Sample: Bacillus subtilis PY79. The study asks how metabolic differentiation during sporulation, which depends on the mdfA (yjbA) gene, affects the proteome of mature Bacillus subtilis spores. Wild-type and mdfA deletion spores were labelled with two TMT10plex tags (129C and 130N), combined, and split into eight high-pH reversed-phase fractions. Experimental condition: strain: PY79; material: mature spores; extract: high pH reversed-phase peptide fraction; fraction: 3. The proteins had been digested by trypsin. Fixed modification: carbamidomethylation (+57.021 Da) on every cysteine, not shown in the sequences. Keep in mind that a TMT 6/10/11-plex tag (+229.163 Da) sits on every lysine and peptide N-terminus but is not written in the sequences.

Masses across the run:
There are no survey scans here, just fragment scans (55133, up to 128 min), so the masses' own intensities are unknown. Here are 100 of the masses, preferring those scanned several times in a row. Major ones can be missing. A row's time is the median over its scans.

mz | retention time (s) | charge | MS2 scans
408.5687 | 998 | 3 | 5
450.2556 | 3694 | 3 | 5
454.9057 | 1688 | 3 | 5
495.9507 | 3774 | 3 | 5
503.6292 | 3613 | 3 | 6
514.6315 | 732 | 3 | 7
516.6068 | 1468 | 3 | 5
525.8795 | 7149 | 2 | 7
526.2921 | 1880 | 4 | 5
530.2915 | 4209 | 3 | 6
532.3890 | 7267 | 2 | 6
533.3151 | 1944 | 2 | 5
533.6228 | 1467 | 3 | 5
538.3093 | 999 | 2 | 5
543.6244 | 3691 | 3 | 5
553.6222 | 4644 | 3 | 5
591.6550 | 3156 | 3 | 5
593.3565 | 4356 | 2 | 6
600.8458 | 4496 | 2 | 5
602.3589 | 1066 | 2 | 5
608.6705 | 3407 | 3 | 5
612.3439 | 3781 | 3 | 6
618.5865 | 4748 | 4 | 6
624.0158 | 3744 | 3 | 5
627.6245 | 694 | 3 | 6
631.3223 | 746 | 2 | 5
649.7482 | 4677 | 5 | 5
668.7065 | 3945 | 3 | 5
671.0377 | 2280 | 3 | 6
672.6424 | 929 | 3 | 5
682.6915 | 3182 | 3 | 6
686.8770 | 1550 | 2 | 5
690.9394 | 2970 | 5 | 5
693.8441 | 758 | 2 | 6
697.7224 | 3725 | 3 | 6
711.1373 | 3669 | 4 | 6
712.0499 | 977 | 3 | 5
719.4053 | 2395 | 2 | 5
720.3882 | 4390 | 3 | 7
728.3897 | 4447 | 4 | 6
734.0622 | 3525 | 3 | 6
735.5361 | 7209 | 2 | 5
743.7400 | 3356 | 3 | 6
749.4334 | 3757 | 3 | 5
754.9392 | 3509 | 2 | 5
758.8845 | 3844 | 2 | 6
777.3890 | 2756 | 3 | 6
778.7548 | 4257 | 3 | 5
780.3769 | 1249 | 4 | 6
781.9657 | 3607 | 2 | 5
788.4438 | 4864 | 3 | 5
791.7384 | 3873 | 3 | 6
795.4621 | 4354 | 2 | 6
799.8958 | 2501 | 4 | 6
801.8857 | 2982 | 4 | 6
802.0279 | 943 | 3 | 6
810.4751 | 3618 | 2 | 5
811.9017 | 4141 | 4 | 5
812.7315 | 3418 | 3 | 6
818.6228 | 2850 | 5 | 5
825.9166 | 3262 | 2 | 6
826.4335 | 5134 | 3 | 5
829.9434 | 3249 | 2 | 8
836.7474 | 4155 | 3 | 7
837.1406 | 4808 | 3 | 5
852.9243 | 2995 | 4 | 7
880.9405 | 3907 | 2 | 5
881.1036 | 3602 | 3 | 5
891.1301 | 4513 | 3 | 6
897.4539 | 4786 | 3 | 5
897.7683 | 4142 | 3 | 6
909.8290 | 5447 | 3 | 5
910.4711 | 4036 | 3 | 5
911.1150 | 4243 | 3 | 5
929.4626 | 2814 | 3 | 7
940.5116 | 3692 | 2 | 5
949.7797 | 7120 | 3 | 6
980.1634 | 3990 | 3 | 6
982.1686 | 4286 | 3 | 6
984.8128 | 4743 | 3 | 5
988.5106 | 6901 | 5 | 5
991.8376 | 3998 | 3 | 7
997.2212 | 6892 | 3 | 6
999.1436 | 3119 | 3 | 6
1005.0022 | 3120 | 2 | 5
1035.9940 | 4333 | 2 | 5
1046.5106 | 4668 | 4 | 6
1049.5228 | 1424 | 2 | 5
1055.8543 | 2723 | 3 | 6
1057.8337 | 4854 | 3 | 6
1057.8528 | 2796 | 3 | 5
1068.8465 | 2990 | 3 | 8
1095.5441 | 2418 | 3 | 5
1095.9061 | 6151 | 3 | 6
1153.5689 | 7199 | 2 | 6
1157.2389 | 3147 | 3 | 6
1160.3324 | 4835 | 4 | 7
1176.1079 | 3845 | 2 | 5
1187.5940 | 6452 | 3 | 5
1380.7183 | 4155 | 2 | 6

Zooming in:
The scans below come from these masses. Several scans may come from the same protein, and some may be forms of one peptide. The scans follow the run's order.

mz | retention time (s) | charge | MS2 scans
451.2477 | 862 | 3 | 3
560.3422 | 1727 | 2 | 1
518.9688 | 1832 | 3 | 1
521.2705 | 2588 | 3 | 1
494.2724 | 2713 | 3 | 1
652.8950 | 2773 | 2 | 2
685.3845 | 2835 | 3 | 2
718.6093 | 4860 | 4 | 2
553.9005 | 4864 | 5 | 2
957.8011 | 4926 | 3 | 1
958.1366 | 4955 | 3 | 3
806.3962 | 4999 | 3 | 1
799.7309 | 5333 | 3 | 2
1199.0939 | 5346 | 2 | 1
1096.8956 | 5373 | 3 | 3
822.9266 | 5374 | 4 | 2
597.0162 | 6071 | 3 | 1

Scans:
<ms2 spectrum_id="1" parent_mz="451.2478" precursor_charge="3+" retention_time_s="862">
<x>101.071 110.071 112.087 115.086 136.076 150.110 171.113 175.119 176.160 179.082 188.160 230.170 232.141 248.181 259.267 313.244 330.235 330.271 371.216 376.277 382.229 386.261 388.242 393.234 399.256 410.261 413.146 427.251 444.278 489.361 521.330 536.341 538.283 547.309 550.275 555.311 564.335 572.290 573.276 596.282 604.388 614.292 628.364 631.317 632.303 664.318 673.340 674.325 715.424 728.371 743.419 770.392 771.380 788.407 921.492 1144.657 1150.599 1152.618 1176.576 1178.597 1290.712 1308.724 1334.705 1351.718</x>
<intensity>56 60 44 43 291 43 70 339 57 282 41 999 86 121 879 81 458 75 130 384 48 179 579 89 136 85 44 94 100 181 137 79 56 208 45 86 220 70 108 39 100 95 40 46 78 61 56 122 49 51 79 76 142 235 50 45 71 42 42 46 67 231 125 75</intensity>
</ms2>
Peptide: SRGRGGGGGGFR with an M+2 precursor
P(correct): 50%
Fragment assignments:
112.087	Imm-R-NH3
175.119	y_1
230.170	whole tag
550.275	y_6
664.318	y_8

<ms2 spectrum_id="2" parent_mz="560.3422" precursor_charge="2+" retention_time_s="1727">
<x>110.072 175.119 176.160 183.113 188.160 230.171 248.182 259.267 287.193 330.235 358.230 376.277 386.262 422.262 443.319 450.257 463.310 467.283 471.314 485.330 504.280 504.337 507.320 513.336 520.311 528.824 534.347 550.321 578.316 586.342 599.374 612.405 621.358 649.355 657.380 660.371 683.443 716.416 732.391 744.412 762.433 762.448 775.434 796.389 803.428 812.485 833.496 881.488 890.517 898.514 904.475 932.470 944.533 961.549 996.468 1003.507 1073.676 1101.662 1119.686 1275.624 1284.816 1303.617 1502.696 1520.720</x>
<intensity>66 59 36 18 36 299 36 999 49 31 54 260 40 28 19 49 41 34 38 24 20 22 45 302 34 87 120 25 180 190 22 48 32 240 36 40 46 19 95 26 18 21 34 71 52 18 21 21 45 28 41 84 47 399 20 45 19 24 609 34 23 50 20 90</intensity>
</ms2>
Peptide: GALDASK
P(correct): 99%
Fragment assignments:
230.171	whole tag
287.193	b_1
330.235	a_2
358.230	b_2
376.277	y_1
443.319	a_3
463.310	y_2
471.314	b_3
534.347	y_3
586.342	b_4
657.380	b_5
716.416	a_6
744.412	b_6
833.496	y_6
1119.686	precursor

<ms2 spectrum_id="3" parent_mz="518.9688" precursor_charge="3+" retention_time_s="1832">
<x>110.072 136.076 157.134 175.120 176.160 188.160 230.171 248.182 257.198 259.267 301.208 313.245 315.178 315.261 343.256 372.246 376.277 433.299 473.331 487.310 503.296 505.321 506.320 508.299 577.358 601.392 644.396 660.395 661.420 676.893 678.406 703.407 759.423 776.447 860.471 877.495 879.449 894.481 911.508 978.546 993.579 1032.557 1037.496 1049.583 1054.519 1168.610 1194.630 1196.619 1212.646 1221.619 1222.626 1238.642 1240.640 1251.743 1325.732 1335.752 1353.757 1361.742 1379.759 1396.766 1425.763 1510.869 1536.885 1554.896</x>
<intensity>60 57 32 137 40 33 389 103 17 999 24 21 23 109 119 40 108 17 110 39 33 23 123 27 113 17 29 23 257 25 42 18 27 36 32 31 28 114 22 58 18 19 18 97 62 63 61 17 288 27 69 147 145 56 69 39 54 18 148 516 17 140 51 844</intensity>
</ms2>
Peptide: IYATTDKER
P(correct): 99%
Fragment assignments:
136.076	Imm-Y
175.120	y_1
230.171	whole tag
315.261	a_1
343.256	b_1
506.320	b_2
577.358	b_3
644.396	y_3-NH3
660.395	b_4-H2O
661.420	y_3
678.406	b_4
759.423	y_4-NH3
776.447	y_4
860.471	y_5-NH3
877.495	y_5
894.481	b_6
978.546	y_6
1032.557	y_7-NH3
1049.583	y_7
1194.630	y_8-H2O
1212.646	y_8
1251.743	b_7
1554.896	precursor

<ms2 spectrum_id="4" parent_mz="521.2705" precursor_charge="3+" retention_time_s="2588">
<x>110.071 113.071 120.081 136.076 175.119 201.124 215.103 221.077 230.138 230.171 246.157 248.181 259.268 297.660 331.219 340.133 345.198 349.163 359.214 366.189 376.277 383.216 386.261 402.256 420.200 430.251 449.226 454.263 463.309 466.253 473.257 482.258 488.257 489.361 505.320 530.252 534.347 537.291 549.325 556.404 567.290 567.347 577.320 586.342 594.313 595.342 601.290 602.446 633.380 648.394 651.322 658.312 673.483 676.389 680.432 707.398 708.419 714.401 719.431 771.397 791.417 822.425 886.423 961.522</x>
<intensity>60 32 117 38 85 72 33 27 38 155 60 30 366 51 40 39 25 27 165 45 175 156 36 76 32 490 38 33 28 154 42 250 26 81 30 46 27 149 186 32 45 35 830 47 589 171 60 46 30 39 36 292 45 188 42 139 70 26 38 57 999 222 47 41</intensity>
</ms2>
Peptide: EAFVDIGAM[+15.9949]HAR
P(correct): 99%
Fragment assignments:
110.071	Imm-H
120.081	Imm-F
175.119	y_1
215.103	internal VD
230.171	whole tag
246.157	y_2
331.219	a_1
359.214	b_1
366.189	y_3-NH3
383.216	y_3
402.256	a_2
430.251	b_2
466.253	y_4-CH4SO
530.252	y_4
537.291	y_5-CH4SO
549.325	a_3
577.320	b_3
594.313	y_6-CH4SO
601.290	y_5
648.394	a_4
658.312	y_6
676.389	b_4
707.398	y_7-CH4SO
771.397	y_7
791.417	b_5
822.425	y_8-CH4SO
886.423	y_8
961.522	b_7

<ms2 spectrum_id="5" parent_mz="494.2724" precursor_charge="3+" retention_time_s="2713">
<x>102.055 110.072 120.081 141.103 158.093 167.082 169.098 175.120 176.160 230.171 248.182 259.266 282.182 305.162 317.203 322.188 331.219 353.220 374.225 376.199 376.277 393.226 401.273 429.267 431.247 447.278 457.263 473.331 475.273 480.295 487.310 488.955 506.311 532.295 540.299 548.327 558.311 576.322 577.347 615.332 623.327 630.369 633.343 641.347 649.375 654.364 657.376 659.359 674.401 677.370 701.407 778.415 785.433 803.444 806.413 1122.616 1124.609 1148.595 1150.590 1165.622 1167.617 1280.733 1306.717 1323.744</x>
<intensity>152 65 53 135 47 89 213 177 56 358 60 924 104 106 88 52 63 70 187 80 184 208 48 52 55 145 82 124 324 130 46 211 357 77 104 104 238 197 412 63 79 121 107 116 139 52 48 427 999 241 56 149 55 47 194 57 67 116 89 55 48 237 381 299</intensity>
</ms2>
Peptide: SGTTTEPAIAFR with an M+1 precursor
P(correct): 99%
Fragment assignments:
102.055	Imm-E
120.081	Imm-F
141.103	internal PA-CO
158.093	y_1-NH3
169.098	internal PA
175.120	y_1
230.171	whole tag
282.182	internal PAI
305.162	y_2-NH3
317.203	b_1
322.188	y_2
353.220	internal PAIA
374.225	b_2
376.199	y_3-NH3
393.226	y_3
447.278	a_3
457.263	b_3-H2O
475.273	b_3
506.311	y_4
548.327	a_4
558.311	b_4-H2O
576.322	b_4
577.347	y_5
649.375	a_5
657.376	y_6-NH3
659.359	b_5-H2O
674.401	y_6
677.370	b_5
778.415	a_6
785.433	y_7-H2O
803.444	y_7
806.413	b_6

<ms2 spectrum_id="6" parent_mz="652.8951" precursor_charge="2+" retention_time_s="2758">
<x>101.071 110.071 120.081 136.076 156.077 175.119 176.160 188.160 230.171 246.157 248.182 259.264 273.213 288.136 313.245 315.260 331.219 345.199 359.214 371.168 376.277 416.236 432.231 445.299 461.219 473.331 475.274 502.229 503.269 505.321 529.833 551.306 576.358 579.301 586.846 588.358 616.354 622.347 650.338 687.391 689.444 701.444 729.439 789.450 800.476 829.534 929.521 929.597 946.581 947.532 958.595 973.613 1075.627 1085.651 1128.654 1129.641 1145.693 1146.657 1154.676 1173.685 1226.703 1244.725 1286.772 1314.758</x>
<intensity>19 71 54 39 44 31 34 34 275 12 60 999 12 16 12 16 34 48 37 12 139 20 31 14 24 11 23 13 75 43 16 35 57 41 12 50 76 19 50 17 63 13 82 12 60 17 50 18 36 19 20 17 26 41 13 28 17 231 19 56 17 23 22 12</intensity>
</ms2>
Peptide: EGSILAEK
P(correct): 99%
Fragment assignments:
230.171	whole tag
331.219	a_1
359.214	b_1
376.277	y_1
416.236	b_2
475.274	a_3
503.269	b_3
505.321	y_2
576.358	y_3
588.358	a_4
616.354	b_4
689.444	y_4
701.444	a_5
729.439	b_5
800.476	b_6
929.521	b_7
946.581	y_7

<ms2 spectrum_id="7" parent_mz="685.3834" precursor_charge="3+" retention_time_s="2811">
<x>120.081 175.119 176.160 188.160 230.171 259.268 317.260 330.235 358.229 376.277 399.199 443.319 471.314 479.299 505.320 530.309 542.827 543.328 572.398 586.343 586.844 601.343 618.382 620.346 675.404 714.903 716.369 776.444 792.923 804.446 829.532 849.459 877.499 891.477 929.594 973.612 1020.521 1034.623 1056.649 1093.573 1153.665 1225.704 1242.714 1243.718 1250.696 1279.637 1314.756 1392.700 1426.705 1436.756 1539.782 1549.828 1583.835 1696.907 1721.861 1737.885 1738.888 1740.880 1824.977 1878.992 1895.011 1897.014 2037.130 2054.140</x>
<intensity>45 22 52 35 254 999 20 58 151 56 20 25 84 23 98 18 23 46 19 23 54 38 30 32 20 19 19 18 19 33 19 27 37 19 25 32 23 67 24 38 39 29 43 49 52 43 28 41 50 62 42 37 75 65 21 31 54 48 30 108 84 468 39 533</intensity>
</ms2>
Peptide: QLFGESEGKDEK
P(correct): 99%
Fragment assignments:
120.081	Imm-F
230.171	whole tag
330.235	a_1
358.229	b_1
376.277	y_1
443.319	a_2
471.314	b_2
505.320	y_2
618.382	b_3
620.346	y_3
675.404	b_4
804.446	b_5
891.477	b_6
1020.521	b_7
1034.623	y_5
1250.696	y_7
1436.756	y_9
1549.828	b_10
1583.835	y_10
1696.907	y_11
2054.140	precursor
Another precursor seems to contribute: KQNQQSAGQQGQFGTEFASETDAQQVR (5+), giving y_1 175.119, y_4 530.309, y_5 601.343, y_6 716.369, b_3 829.532, b_7 1243.718

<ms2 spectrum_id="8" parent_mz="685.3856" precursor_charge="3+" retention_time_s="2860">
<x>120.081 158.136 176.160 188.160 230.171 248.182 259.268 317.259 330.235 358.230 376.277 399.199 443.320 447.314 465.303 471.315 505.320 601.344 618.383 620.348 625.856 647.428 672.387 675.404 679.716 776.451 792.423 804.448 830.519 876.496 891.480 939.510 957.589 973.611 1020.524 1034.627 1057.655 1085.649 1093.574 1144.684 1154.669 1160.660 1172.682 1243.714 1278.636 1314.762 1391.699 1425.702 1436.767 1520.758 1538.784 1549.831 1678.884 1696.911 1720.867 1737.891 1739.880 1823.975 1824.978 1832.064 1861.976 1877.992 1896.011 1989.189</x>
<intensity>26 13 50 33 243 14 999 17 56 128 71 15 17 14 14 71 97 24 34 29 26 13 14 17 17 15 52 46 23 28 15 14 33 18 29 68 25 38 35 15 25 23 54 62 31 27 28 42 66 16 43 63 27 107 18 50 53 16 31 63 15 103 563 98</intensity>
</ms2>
The same precursor as scan 7. Shared peaks include that scan's b_7, b_10, y_1, y_2, y_3, y_5, y_9 and y_11.
Peptide: QLFGESEGKDEK
P(correct): 99%
Fragment assignments:
120.081	Imm-F
230.171	whole tag
330.235	a_1
358.230	b_1
376.277	y_1
443.320	a_2
471.315	b_2
505.320	y_2
618.383	b_3
620.348	y_3
625.856	y_7 2+
675.404	b_4
679.716	precursor-NH3 3+
776.451	a_5
792.423	y_10 2+
804.448	b_5
891.480	b_6
1020.524	b_7
1034.627	y_5
1436.767	y_9
1549.831	b_10
1678.884	b_11
1696.911	y_11
Another precursor seems to contribute: KQNQQSAGQQGQFGTEFASETDAQQVR (5+), giving y_5 601.344, b_4 957.589, b_5 1085.649, b_6 1172.682, b_7 1243.714

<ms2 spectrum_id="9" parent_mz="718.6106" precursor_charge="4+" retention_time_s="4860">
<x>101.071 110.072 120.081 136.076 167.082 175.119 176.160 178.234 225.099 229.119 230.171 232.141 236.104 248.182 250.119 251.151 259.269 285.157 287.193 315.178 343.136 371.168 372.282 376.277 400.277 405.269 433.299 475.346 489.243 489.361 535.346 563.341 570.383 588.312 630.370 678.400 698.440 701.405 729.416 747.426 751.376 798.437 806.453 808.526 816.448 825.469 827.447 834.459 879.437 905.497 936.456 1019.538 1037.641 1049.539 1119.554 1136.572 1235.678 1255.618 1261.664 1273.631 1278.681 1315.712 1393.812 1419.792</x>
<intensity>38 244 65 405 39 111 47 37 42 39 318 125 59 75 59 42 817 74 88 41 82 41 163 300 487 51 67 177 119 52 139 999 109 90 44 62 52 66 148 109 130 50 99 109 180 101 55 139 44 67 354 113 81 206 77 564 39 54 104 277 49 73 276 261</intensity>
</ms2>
Peptide: GIYPSSANYSTDLHSLGQYVQEGR
P(correct): 99%
Fragment assignments:
101.071	Imm-Q
110.072	Imm-H
136.076	Imm-Y
175.119	y_1
225.099	internal HS
229.119	internal DL
230.171	whole tag
232.141	y_2
251.151	internal LH
287.193	b_1
372.282	a_2
400.277	b_2
489.243	y_4
535.346	a_3
563.341	b_3
588.312	y_5
729.416	b_5-H2O
747.426	b_5
751.376	y_6
816.448	b_6-H2O
834.459	b_6
879.437	y_7
905.497	b_7
936.456	y_8
1019.538	b_8
1049.539	y_9
1119.554	y_10-NH3
1136.572	y_10
1255.618	y_11-H2O
1273.631	y_11

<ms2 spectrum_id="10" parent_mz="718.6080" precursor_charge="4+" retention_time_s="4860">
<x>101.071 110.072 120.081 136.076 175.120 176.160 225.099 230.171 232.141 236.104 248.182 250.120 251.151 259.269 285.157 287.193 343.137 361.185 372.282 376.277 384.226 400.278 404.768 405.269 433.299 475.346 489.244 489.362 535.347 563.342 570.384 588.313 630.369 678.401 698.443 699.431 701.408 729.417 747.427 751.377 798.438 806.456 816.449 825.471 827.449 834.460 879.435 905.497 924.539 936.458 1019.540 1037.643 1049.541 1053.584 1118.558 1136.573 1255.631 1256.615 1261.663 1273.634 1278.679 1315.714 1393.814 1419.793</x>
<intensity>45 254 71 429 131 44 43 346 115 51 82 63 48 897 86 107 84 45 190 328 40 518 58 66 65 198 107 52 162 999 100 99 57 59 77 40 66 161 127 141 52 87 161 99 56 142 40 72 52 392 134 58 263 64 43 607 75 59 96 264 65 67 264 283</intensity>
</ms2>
Same precursor as scan 9 and at about the same time. Shared peaks include that scan's y_4, y_5, y_6, y_7, y_8, y_9, y_10 and y_11.
Peptide: GIYPSSANYSTDLHSLGQYVQEGR
P(correct): 99%
Fragment assignments:
101.071	Imm-Q
110.072	Imm-H
136.076	Imm-Y
175.120	y_1
225.099	internal HS
230.171	whole tag
232.141	y_2
251.151	internal LH
287.193	b_1
361.185	y_3
372.282	a_2
400.278	b_2
489.244	y_4
535.347	a_3
563.342	b_3
588.313	y_5
729.417	b_5-H2O
747.427	b_5
751.377	y_6
816.449	b_6-H2O
834.460	b_6
879.435	y_7
905.497	b_7
936.458	y_8
1019.540	b_8
1049.541	y_9
1118.558	y_10-H2O
1136.573	y_10
1255.631	y_11-H2O
1256.615	y_11-NH3
1273.634	y_11

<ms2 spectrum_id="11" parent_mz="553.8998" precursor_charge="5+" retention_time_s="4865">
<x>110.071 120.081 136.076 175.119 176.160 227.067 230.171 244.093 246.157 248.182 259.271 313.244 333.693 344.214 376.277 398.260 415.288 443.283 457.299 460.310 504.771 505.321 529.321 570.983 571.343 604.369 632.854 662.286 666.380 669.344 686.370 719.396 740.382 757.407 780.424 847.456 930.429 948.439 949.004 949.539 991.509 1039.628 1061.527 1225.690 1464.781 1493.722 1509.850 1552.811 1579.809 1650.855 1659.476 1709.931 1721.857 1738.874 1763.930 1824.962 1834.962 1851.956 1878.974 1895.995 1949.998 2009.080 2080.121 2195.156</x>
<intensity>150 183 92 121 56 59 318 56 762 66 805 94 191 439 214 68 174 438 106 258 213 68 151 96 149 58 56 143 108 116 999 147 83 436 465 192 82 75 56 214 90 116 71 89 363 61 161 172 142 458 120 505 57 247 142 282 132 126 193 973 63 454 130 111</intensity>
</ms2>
Peptide: NVQDAIADAEQRGEHALKDAR
P(correct): 99%
Fragment assignments:
110.071	Imm-H
175.119	y_1
230.171	whole tag
244.093	internal QD
246.157	y_2
344.214	b_1
415.288	a_2
443.283	b_2
571.343	b_3
669.344	b_4-NH3
686.370	b_4
740.382	b_5-NH3
757.407	b_5
1039.628	y_7
1225.690	y_9
1509.850	y_11
1579.809	b_13-H2O
1709.931	y_13
1824.962	y_14
1878.974	y_15-NH3
1895.995	y_15
2009.080	y_16
2080.121	y_17
2195.156	y_18

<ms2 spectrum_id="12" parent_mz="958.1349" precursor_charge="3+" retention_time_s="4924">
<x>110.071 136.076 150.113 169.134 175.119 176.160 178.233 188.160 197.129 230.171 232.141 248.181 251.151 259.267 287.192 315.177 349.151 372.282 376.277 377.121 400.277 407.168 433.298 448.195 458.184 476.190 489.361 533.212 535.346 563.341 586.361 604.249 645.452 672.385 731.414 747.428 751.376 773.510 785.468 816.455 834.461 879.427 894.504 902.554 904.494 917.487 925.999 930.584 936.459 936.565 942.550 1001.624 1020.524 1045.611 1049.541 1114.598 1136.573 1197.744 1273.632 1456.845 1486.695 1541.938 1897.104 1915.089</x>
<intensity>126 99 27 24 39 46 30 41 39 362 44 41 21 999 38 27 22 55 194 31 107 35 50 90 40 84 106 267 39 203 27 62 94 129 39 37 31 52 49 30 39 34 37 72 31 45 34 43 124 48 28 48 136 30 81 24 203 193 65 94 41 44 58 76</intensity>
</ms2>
Relative to scan 9, the neutral mass is about 0.97 Da heavier. Recurring here: that scan's y_1, y_2, y_6, y_7, y_8, y_9, y_10 and y_11. Shifted by that mass: scan 9's b_8 to 1020.524.
Peptide: GIYPSSAN[+0.9840]YSTDLHSLGQYVQEGR
P(correct): 98%
Fragment assignments:
110.071	Imm-H
136.076	Imm-Y
175.119	y_1
230.171	whole tag
232.141	y_2
287.192	b_1
349.151	internal GQY
372.282	a_2
400.277	b_2
535.346	a_3
563.341	b_3
747.428	b_5
751.376	y_6
816.455	b_6-H2O
834.461	b_6
879.427	y_7
936.459	y_8
1020.524	b_8
1049.541	y_9
1136.573	y_10
1273.632	y_11
1486.695	b_12

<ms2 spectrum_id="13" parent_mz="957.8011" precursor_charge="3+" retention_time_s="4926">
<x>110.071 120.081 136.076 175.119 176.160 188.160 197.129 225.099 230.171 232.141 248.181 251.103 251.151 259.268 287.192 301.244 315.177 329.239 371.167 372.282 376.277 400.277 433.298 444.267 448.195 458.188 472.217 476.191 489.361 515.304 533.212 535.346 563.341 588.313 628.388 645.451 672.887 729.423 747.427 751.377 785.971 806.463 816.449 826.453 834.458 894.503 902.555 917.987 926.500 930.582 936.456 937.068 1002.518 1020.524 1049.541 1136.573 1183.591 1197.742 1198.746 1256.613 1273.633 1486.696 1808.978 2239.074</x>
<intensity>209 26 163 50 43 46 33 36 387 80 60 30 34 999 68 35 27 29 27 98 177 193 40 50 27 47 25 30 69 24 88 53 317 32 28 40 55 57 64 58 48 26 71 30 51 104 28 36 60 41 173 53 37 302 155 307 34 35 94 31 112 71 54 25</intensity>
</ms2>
Same neutral mass as scan 10, at another charge. The peaks in common include that scan's y_1, y_2, y_5, y_6, y_8, y_9, y_10 and y_11.
Peptide: GIYPSSANYSTDLHSLGQYVQEGR
P(correct): 90%
Fragment assignments:
110.071	Imm-H
136.076	Imm-Y
175.119	y_1
225.099	internal HS
230.171	whole tag
232.141	y_2
251.103	internal YS
251.151	internal LH
287.192	b_1
372.282	a_2
400.277	b_2
472.217	y_4-NH3
535.346	a_3
563.341	b_3
588.313	y_5
729.423	b_5-H2O
747.427	b_5
751.377	y_6
806.463	a_6
816.449	b_6-H2O
834.458	b_6
936.456	y_8
1002.518	b_8-NH3
1049.541	y_9
1136.573	y_10
1183.591	b_20-NH3 2+
1256.613	y_11-NH3
1273.633	y_11

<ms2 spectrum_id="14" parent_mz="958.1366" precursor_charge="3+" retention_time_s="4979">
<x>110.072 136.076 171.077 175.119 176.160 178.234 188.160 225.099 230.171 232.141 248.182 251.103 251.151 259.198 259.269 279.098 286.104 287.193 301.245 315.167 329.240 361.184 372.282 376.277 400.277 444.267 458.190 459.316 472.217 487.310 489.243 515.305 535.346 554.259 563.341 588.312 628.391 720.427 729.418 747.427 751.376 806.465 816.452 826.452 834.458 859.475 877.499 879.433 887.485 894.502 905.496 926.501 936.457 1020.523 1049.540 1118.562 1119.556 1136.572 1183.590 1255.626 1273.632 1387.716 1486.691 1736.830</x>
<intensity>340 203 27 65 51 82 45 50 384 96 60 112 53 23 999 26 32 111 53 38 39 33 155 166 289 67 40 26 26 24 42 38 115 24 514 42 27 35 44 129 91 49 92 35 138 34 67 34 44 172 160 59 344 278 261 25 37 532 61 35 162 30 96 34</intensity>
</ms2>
The same precursor as scan 12. The peaks in common include that scan's y_1, y_2, y_6, y_7, y_8, y_9, y_10 and y_11.
Peptide: GIYPSSAN[+0.9840]YSTDLHSLGQYVQEGR
P(correct): 99%
Fragment assignments:
110.072	Imm-H
136.076	Imm-Y
175.119	y_1
225.099	internal HS
230.171	whole tag
232.141	y_2
251.103	internal YS
251.151	internal LH
259.198	a_1
279.098	internal N[+0.9840]Y
287.193	b_1
361.184	y_3
372.282	a_2
400.277	b_2
458.190	internal PSSAN[+0.9840]
472.217	y_4-NH3
489.243	y_4
535.346	a_3
563.341	b_3
588.312	y_5
729.418	b_5-H2O
747.427	b_5
751.376	y_6
806.465	a_6
816.452	b_6-H2O
834.458	b_6
877.499	a_7
879.433	y_7
887.485	b_7-H2O
905.496	b_7
936.457	y_8
1020.523	b_8
1049.540	y_9
1118.562	y_10-H2O
1119.556	y_10-NH3
1136.572	y_10
1183.590	b_9
1255.626	y_11-H2O
1273.632	y_11
1486.691	b_12
1736.830	b_14

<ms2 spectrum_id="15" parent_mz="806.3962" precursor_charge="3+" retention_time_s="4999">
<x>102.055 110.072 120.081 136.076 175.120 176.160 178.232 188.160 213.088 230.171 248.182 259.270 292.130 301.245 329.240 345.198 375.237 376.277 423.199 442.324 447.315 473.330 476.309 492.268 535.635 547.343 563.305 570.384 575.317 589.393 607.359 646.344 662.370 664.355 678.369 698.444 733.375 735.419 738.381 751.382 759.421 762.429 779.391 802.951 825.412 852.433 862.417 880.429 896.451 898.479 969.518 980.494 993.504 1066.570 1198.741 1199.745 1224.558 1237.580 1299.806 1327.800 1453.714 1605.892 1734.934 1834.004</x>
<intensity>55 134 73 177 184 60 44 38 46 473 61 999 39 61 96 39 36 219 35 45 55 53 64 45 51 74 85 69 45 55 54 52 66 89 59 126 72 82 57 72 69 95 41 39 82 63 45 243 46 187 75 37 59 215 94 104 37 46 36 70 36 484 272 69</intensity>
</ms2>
Peptide: DFATSELEDNPAYQYAVVR
P(correct): 99%
Fragment assignments:
102.055	Imm-E
120.081	Imm-F
136.076	Imm-Y
175.120	y_1
230.171	whole tag
345.198	b_1
492.268	b_2
563.305	b_3
607.359	y_5
646.344	b_4-H2O
664.355	b_4
733.375	b_5-H2O
735.419	y_6
751.382	b_5
852.433	a_6
862.417	b_6-H2O
880.429	b_6
898.479	y_7
969.518	y_8
993.504	b_7
1066.570	y_9
1237.580	b_9
Another precursor seems to contribute: VFIHKDQYDEVVDEM[+15.9949]ASYAESLR (4+), giving y_3 375.237, b_2 476.309, y_5 575.317, b_3 589.393, y_6 738.381, y_7 825.412, y_8 896.451, b_6 1198.741

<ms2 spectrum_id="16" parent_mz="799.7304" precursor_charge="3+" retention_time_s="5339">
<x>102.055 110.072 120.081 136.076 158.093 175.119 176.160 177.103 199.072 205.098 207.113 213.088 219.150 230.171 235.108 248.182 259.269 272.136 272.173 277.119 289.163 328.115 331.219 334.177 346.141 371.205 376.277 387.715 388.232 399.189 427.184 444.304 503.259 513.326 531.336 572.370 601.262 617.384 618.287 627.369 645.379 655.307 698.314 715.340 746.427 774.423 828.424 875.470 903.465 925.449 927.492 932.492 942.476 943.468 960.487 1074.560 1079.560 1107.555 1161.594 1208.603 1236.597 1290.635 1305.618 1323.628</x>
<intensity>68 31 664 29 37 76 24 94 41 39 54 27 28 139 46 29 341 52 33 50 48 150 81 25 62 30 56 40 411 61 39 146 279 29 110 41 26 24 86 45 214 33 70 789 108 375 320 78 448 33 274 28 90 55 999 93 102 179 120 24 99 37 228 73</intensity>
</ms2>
Peptide: TLSNEEGFESFVIPDDVGGR
P(correct): 99%
Fragment assignments:
102.055	Imm-E
120.081	Imm-F
158.093	y_1-NH3
175.119	y_1
177.103	internal GF-CO
205.098	internal GF
207.113	internal SF-CO
213.088	internal PD
230.171	whole tag
235.108	internal SF
272.136	y_3-NH3
277.119	internal FE
289.163	y_3
328.115	internal PDD
331.219	b_1
334.177	internal SFV
371.205	y_4-NH3
388.232	y_4
427.184	internal PDDV
444.304	b_2
503.259	y_5
513.326	b_3-H2O
531.336	b_3
601.262	y_6-NH3
617.384	a_4
618.287	y_6
627.369	b_4-H2O
645.379	b_4
698.314	y_7-NH3
715.340	y_7
746.427	a_5
774.423	b_5
828.424	y_8
875.470	a_6
903.465	b_6
927.492	y_9
932.492	a_7
942.476	b_7-H2O
943.468	b_7-NH3
960.487	b_7
1074.560	y_10
1079.560	a_8
1107.555	b_8
1161.594	y_11
1208.603	a_9
1236.597	b_9
1290.635	y_12
1305.618	b_10-H2O
1323.628	b_10

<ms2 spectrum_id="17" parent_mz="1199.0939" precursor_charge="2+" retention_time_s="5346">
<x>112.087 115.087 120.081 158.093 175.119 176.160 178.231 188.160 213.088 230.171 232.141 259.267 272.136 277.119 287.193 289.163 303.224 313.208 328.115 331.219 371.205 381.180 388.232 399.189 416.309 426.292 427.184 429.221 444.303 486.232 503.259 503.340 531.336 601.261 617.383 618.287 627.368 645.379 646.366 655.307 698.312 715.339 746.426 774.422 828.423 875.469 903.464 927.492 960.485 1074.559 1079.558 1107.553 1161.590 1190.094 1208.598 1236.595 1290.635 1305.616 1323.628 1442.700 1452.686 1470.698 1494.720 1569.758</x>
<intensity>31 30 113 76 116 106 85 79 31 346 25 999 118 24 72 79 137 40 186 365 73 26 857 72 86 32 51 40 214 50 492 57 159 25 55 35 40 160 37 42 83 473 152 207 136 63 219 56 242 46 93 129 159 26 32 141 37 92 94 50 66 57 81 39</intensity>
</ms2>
The same neutral mass as scan 16, in a different charge state and at about the same time. The peaks in common include scan 16's y_5, y_6, y_7, y_8, y_9, y_10, y_11 and y_12.
Peptide: TLSNEEGFESFVIPDDVGGR
P(correct): 99%
Fragment assignments:
112.087	Imm-R-NH3
120.081	Imm-F
158.093	y_1-NH3
175.119	y_1
213.088	internal PD
230.171	whole tag
232.141	y_2
272.136	y_3-NH3
277.119	internal FE
289.163	y_3
303.224	a_1
328.115	internal PDD
331.219	b_1
371.205	y_4-NH3
388.232	y_4
416.309	a_2
426.292	b_2-H2O
427.184	internal PDDV
444.303	b_2
486.232	y_5-NH3
503.259	y_5
503.340	a_3
531.336	b_3
601.261	y_6-NH3
617.383	a_4
618.287	y_6
627.368	b_4-H2O
645.379	b_4
698.312	y_7-NH3
715.339	y_7
746.426	a_5
774.422	b_5
828.423	y_8
875.469	a_6
903.464	b_6
927.492	y_9
960.485	b_7
1074.559	y_10
1079.558	a_8
1107.553	b_8
1161.590	y_11
1190.094	precursor-H2O 2+
1208.598	a_9
1236.595	b_9
1290.635	y_12
1305.616	b_10-H2O
1323.628	b_10
1442.700	a_11
1452.686	b_11-H2O
1470.698	b_11
1494.720	y_14
1569.758	b_12

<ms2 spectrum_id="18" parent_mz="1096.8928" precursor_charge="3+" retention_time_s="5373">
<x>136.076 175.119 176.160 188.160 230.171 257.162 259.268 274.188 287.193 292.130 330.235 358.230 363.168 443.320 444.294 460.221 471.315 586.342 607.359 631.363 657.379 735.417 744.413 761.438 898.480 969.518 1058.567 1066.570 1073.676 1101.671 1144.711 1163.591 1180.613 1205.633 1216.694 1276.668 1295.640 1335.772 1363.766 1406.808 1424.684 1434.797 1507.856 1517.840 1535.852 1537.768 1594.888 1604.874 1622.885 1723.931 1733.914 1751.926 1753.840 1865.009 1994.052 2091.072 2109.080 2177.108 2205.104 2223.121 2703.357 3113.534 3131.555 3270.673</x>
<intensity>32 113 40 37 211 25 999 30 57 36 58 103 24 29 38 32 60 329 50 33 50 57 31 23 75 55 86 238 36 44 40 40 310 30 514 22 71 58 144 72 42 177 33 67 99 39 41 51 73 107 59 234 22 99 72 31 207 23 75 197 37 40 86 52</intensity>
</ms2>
Compared with scan 15, this peptide measures about 871.49 Da heavier. The peaks in common include scan 15's y_1, y_5, y_6, y_7, y_8 and y_9. Shifted by that mass: scan 15's b_1 to 1216.694 (b_8 here), b_2 to 1363.766 (b_9 here), b_3 to 1434.797 (b_10 here), b_4 to 1535.852 (b_11 here), b_5 to 1622.885 (b_12 here).
Peptide: GALDASKDFATSELEDNPAYQYAVVR
P(correct): 99%
Fragment assignments:
136.076	Imm-Y
175.119	y_1
230.171	whole tag
257.162	y_2-NH3
274.188	y_2
287.193	b_1
292.130	internal YQ
330.235	a_2
358.230	b_2
363.168	internal AYQ
443.320	a_3
444.294	y_4
460.221	internal PAYQ
471.315	b_3
586.342	b_4
607.359	y_5
631.363	internal DASK
657.379	b_5
735.417	y_6
744.413	b_6
898.480	y_7
969.518	y_8
1066.570	y_9
1073.676	a_7
1101.671	b_7
1163.591	y_10-NH3
1180.613	y_10
1216.694	b_8
1295.640	y_11
1335.772	a_9
1363.766	b_9
1406.808	a_10
1424.684	y_12
1434.797	b_10
1507.856	a_11
1517.840	b_11-H2O
1535.852	b_11
1537.768	y_13
1594.888	a_12
1604.874	b_12-H2O
1622.885	b_12
1723.931	a_13
1733.914	b_13-H2O
1751.926	b_13
1753.840	y_15
1865.009	b_14
1994.052	b_15
2091.072	b_16-H2O
2109.080	b_16
2205.104	b_17-H2O
2223.121	b_17
2703.357	y_22

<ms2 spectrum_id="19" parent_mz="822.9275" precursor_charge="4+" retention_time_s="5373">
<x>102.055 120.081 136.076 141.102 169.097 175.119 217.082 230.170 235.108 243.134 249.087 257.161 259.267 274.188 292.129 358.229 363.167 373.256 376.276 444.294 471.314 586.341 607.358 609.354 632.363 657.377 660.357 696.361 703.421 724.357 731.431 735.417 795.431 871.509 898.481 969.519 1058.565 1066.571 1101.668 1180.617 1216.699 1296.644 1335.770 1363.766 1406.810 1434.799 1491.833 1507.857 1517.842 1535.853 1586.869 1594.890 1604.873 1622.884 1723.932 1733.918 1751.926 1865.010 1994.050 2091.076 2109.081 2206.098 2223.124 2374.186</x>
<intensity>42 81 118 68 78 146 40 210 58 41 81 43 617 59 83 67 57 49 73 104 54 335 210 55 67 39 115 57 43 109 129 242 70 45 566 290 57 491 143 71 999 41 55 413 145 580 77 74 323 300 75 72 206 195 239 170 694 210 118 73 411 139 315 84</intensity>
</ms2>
The same neutral mass as scan 18, in a different charge state and at about the same time. Recurring here: that scan's y_2, y_4, y_5, y_6, y_7, y_8, y_9 and y_10.
Peptide: GALDASKDFATSELEDNPAYQYAVVR
P(correct): 99%
Fragment assignments:
102.055	Imm-E
120.081	Imm-F
136.076	Imm-Y
141.102	internal PA-CO
169.097	internal PA
175.119	y_1
217.082	internal SE
230.170	whole tag
235.108	internal AY
243.134	internal EL
257.161	y_2-NH3
274.188	y_2
292.129	internal YQ
358.229	b_2
363.167	internal AYQ
373.256	y_3
444.294	y_4
471.314	b_3
586.341	b_4
607.358	y_5
657.377	b_5
735.417	y_6
898.481	y_7
969.519	y_8
1066.571	y_9
1101.668	b_7
1180.617	y_10
1216.699	b_8
1335.770	a_9
1363.766	b_9
1406.810	a_10
1434.799	b_10
1507.857	a_11
1517.842	b_11-H2O
1535.853	b_11
1594.890	a_12
1604.873	b_12-H2O
1622.884	b_12
1723.932	a_13
1733.918	b_13-H2O
1751.926	b_13
1865.010	b_14
1994.050	b_15
2091.076	b_16-H2O
2109.081	b_16
2206.098	b_17-NH3
2223.124	b_17
2374.186	b_19-NH3

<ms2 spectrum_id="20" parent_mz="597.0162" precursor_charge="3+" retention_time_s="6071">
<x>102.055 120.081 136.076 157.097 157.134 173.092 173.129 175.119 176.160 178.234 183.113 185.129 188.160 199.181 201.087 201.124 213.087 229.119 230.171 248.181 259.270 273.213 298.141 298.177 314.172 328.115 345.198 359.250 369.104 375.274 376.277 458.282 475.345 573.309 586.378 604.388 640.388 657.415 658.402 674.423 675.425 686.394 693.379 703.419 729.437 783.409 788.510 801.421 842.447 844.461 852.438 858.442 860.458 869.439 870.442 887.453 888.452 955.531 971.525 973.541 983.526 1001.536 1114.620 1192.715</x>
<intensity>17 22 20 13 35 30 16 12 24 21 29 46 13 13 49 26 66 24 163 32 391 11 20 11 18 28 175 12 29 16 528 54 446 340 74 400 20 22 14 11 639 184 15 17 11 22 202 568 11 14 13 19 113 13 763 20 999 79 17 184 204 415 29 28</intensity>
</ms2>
Peptide: N[+0.9840]LDLDSIIAEVK
P(correct): 99%
Fragment assignments:
102.055	Imm-E
157.134	internal IA-CO
173.092	internal AE-CO
173.129	internal SI-CO
183.113	internal SI-H2O
185.129	internal IA
201.087	internal AE
201.124	internal SI
229.119	internal LD
230.171	whole tag
314.172	internal IAE
345.198	b_1
359.250	y_1-NH3
376.277	y_1
458.282	b_2
475.345	y_2
573.309	b_3
586.378	y_3-H2O
604.388	y_3
657.415	y_4-H2O
658.402	y_4-NH3
675.425	y_4
686.394	b_4
783.409	b_5-H2O
788.510	y_5
801.421	b_5
860.458	a_6
870.442	b_6-H2O
888.452	b_6
973.541	a_7
983.526	b_7-H2O
1001.536	b_7
1114.620	b_8

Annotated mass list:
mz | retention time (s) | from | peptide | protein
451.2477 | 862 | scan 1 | SRGRGGGGGGFR with an M+2 precursor (only a guess) | KRT2 of Homo sapiens (or a close relative), a contaminant, if the peptide is right
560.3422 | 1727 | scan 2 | GALDASK | pgi
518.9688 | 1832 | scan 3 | IYATTDKER | pgi
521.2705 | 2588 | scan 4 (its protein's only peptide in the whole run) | EAFVDIGAM[+15.9949]HAR | ywhD (rests on one peptide)
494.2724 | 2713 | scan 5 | SGTTTEPAIAFR with an M+1 precursor | pgi
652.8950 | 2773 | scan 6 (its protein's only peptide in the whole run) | EGSILAEK | resB (rests on one peptide)
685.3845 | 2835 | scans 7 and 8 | QLFGESEGKDEK | pgi
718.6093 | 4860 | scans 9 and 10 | GIYPSSANYSTDLHSLGQYVQEGR | pgi
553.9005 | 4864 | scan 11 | NVQDAIADAEQRGEHALKDAR | KRT2 of Homo sapiens (or a close relative), a contaminant
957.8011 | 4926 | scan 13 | GIYPSSANYSTDLHSLGQYVQEGR | pgi
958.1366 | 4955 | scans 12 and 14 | GIYPSSAN[+0.9840]YSTDLHSLGQYVQEGR | pgi
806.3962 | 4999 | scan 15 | DFATSELEDNPAYQYAVVR | pgi
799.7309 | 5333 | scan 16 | TLSNEEGFESFVIPDDVGGR | pgi
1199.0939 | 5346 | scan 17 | TLSNEEGFESFVIPDDVGGR | pgi
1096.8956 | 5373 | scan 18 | GALDASKDFATSELEDNPAYQYAVVR | pgi
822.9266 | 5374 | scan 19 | GALDASKDFATSELEDNPAYQYAVVR | pgi
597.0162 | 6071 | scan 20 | N[+0.9840]LDLDSIIAEVK | KRT2 of Homo sapiens (or a close relative), a contaminant

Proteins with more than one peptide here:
- Scans 2, 3, 5, 7, 8, 9, 10, 12, 13, 14, 15, 16, 17, 18 and 19: 8 peptides of Glucose-6-phosphate isomerase (pgi, P80860). These scans cover residues 145-156, 175-183, 188-207, 232-257 and 286-321 of its 450 residues.
- Scans 11 and 20: 2 peptides of Keratin, type II cytoskeletal 2 epidermal (KRT2, P35908, Homo sapiens), a common contaminant. These scans cover residues 342-353 and 419-439 of its 639 residues. Scan 1 may belong here too.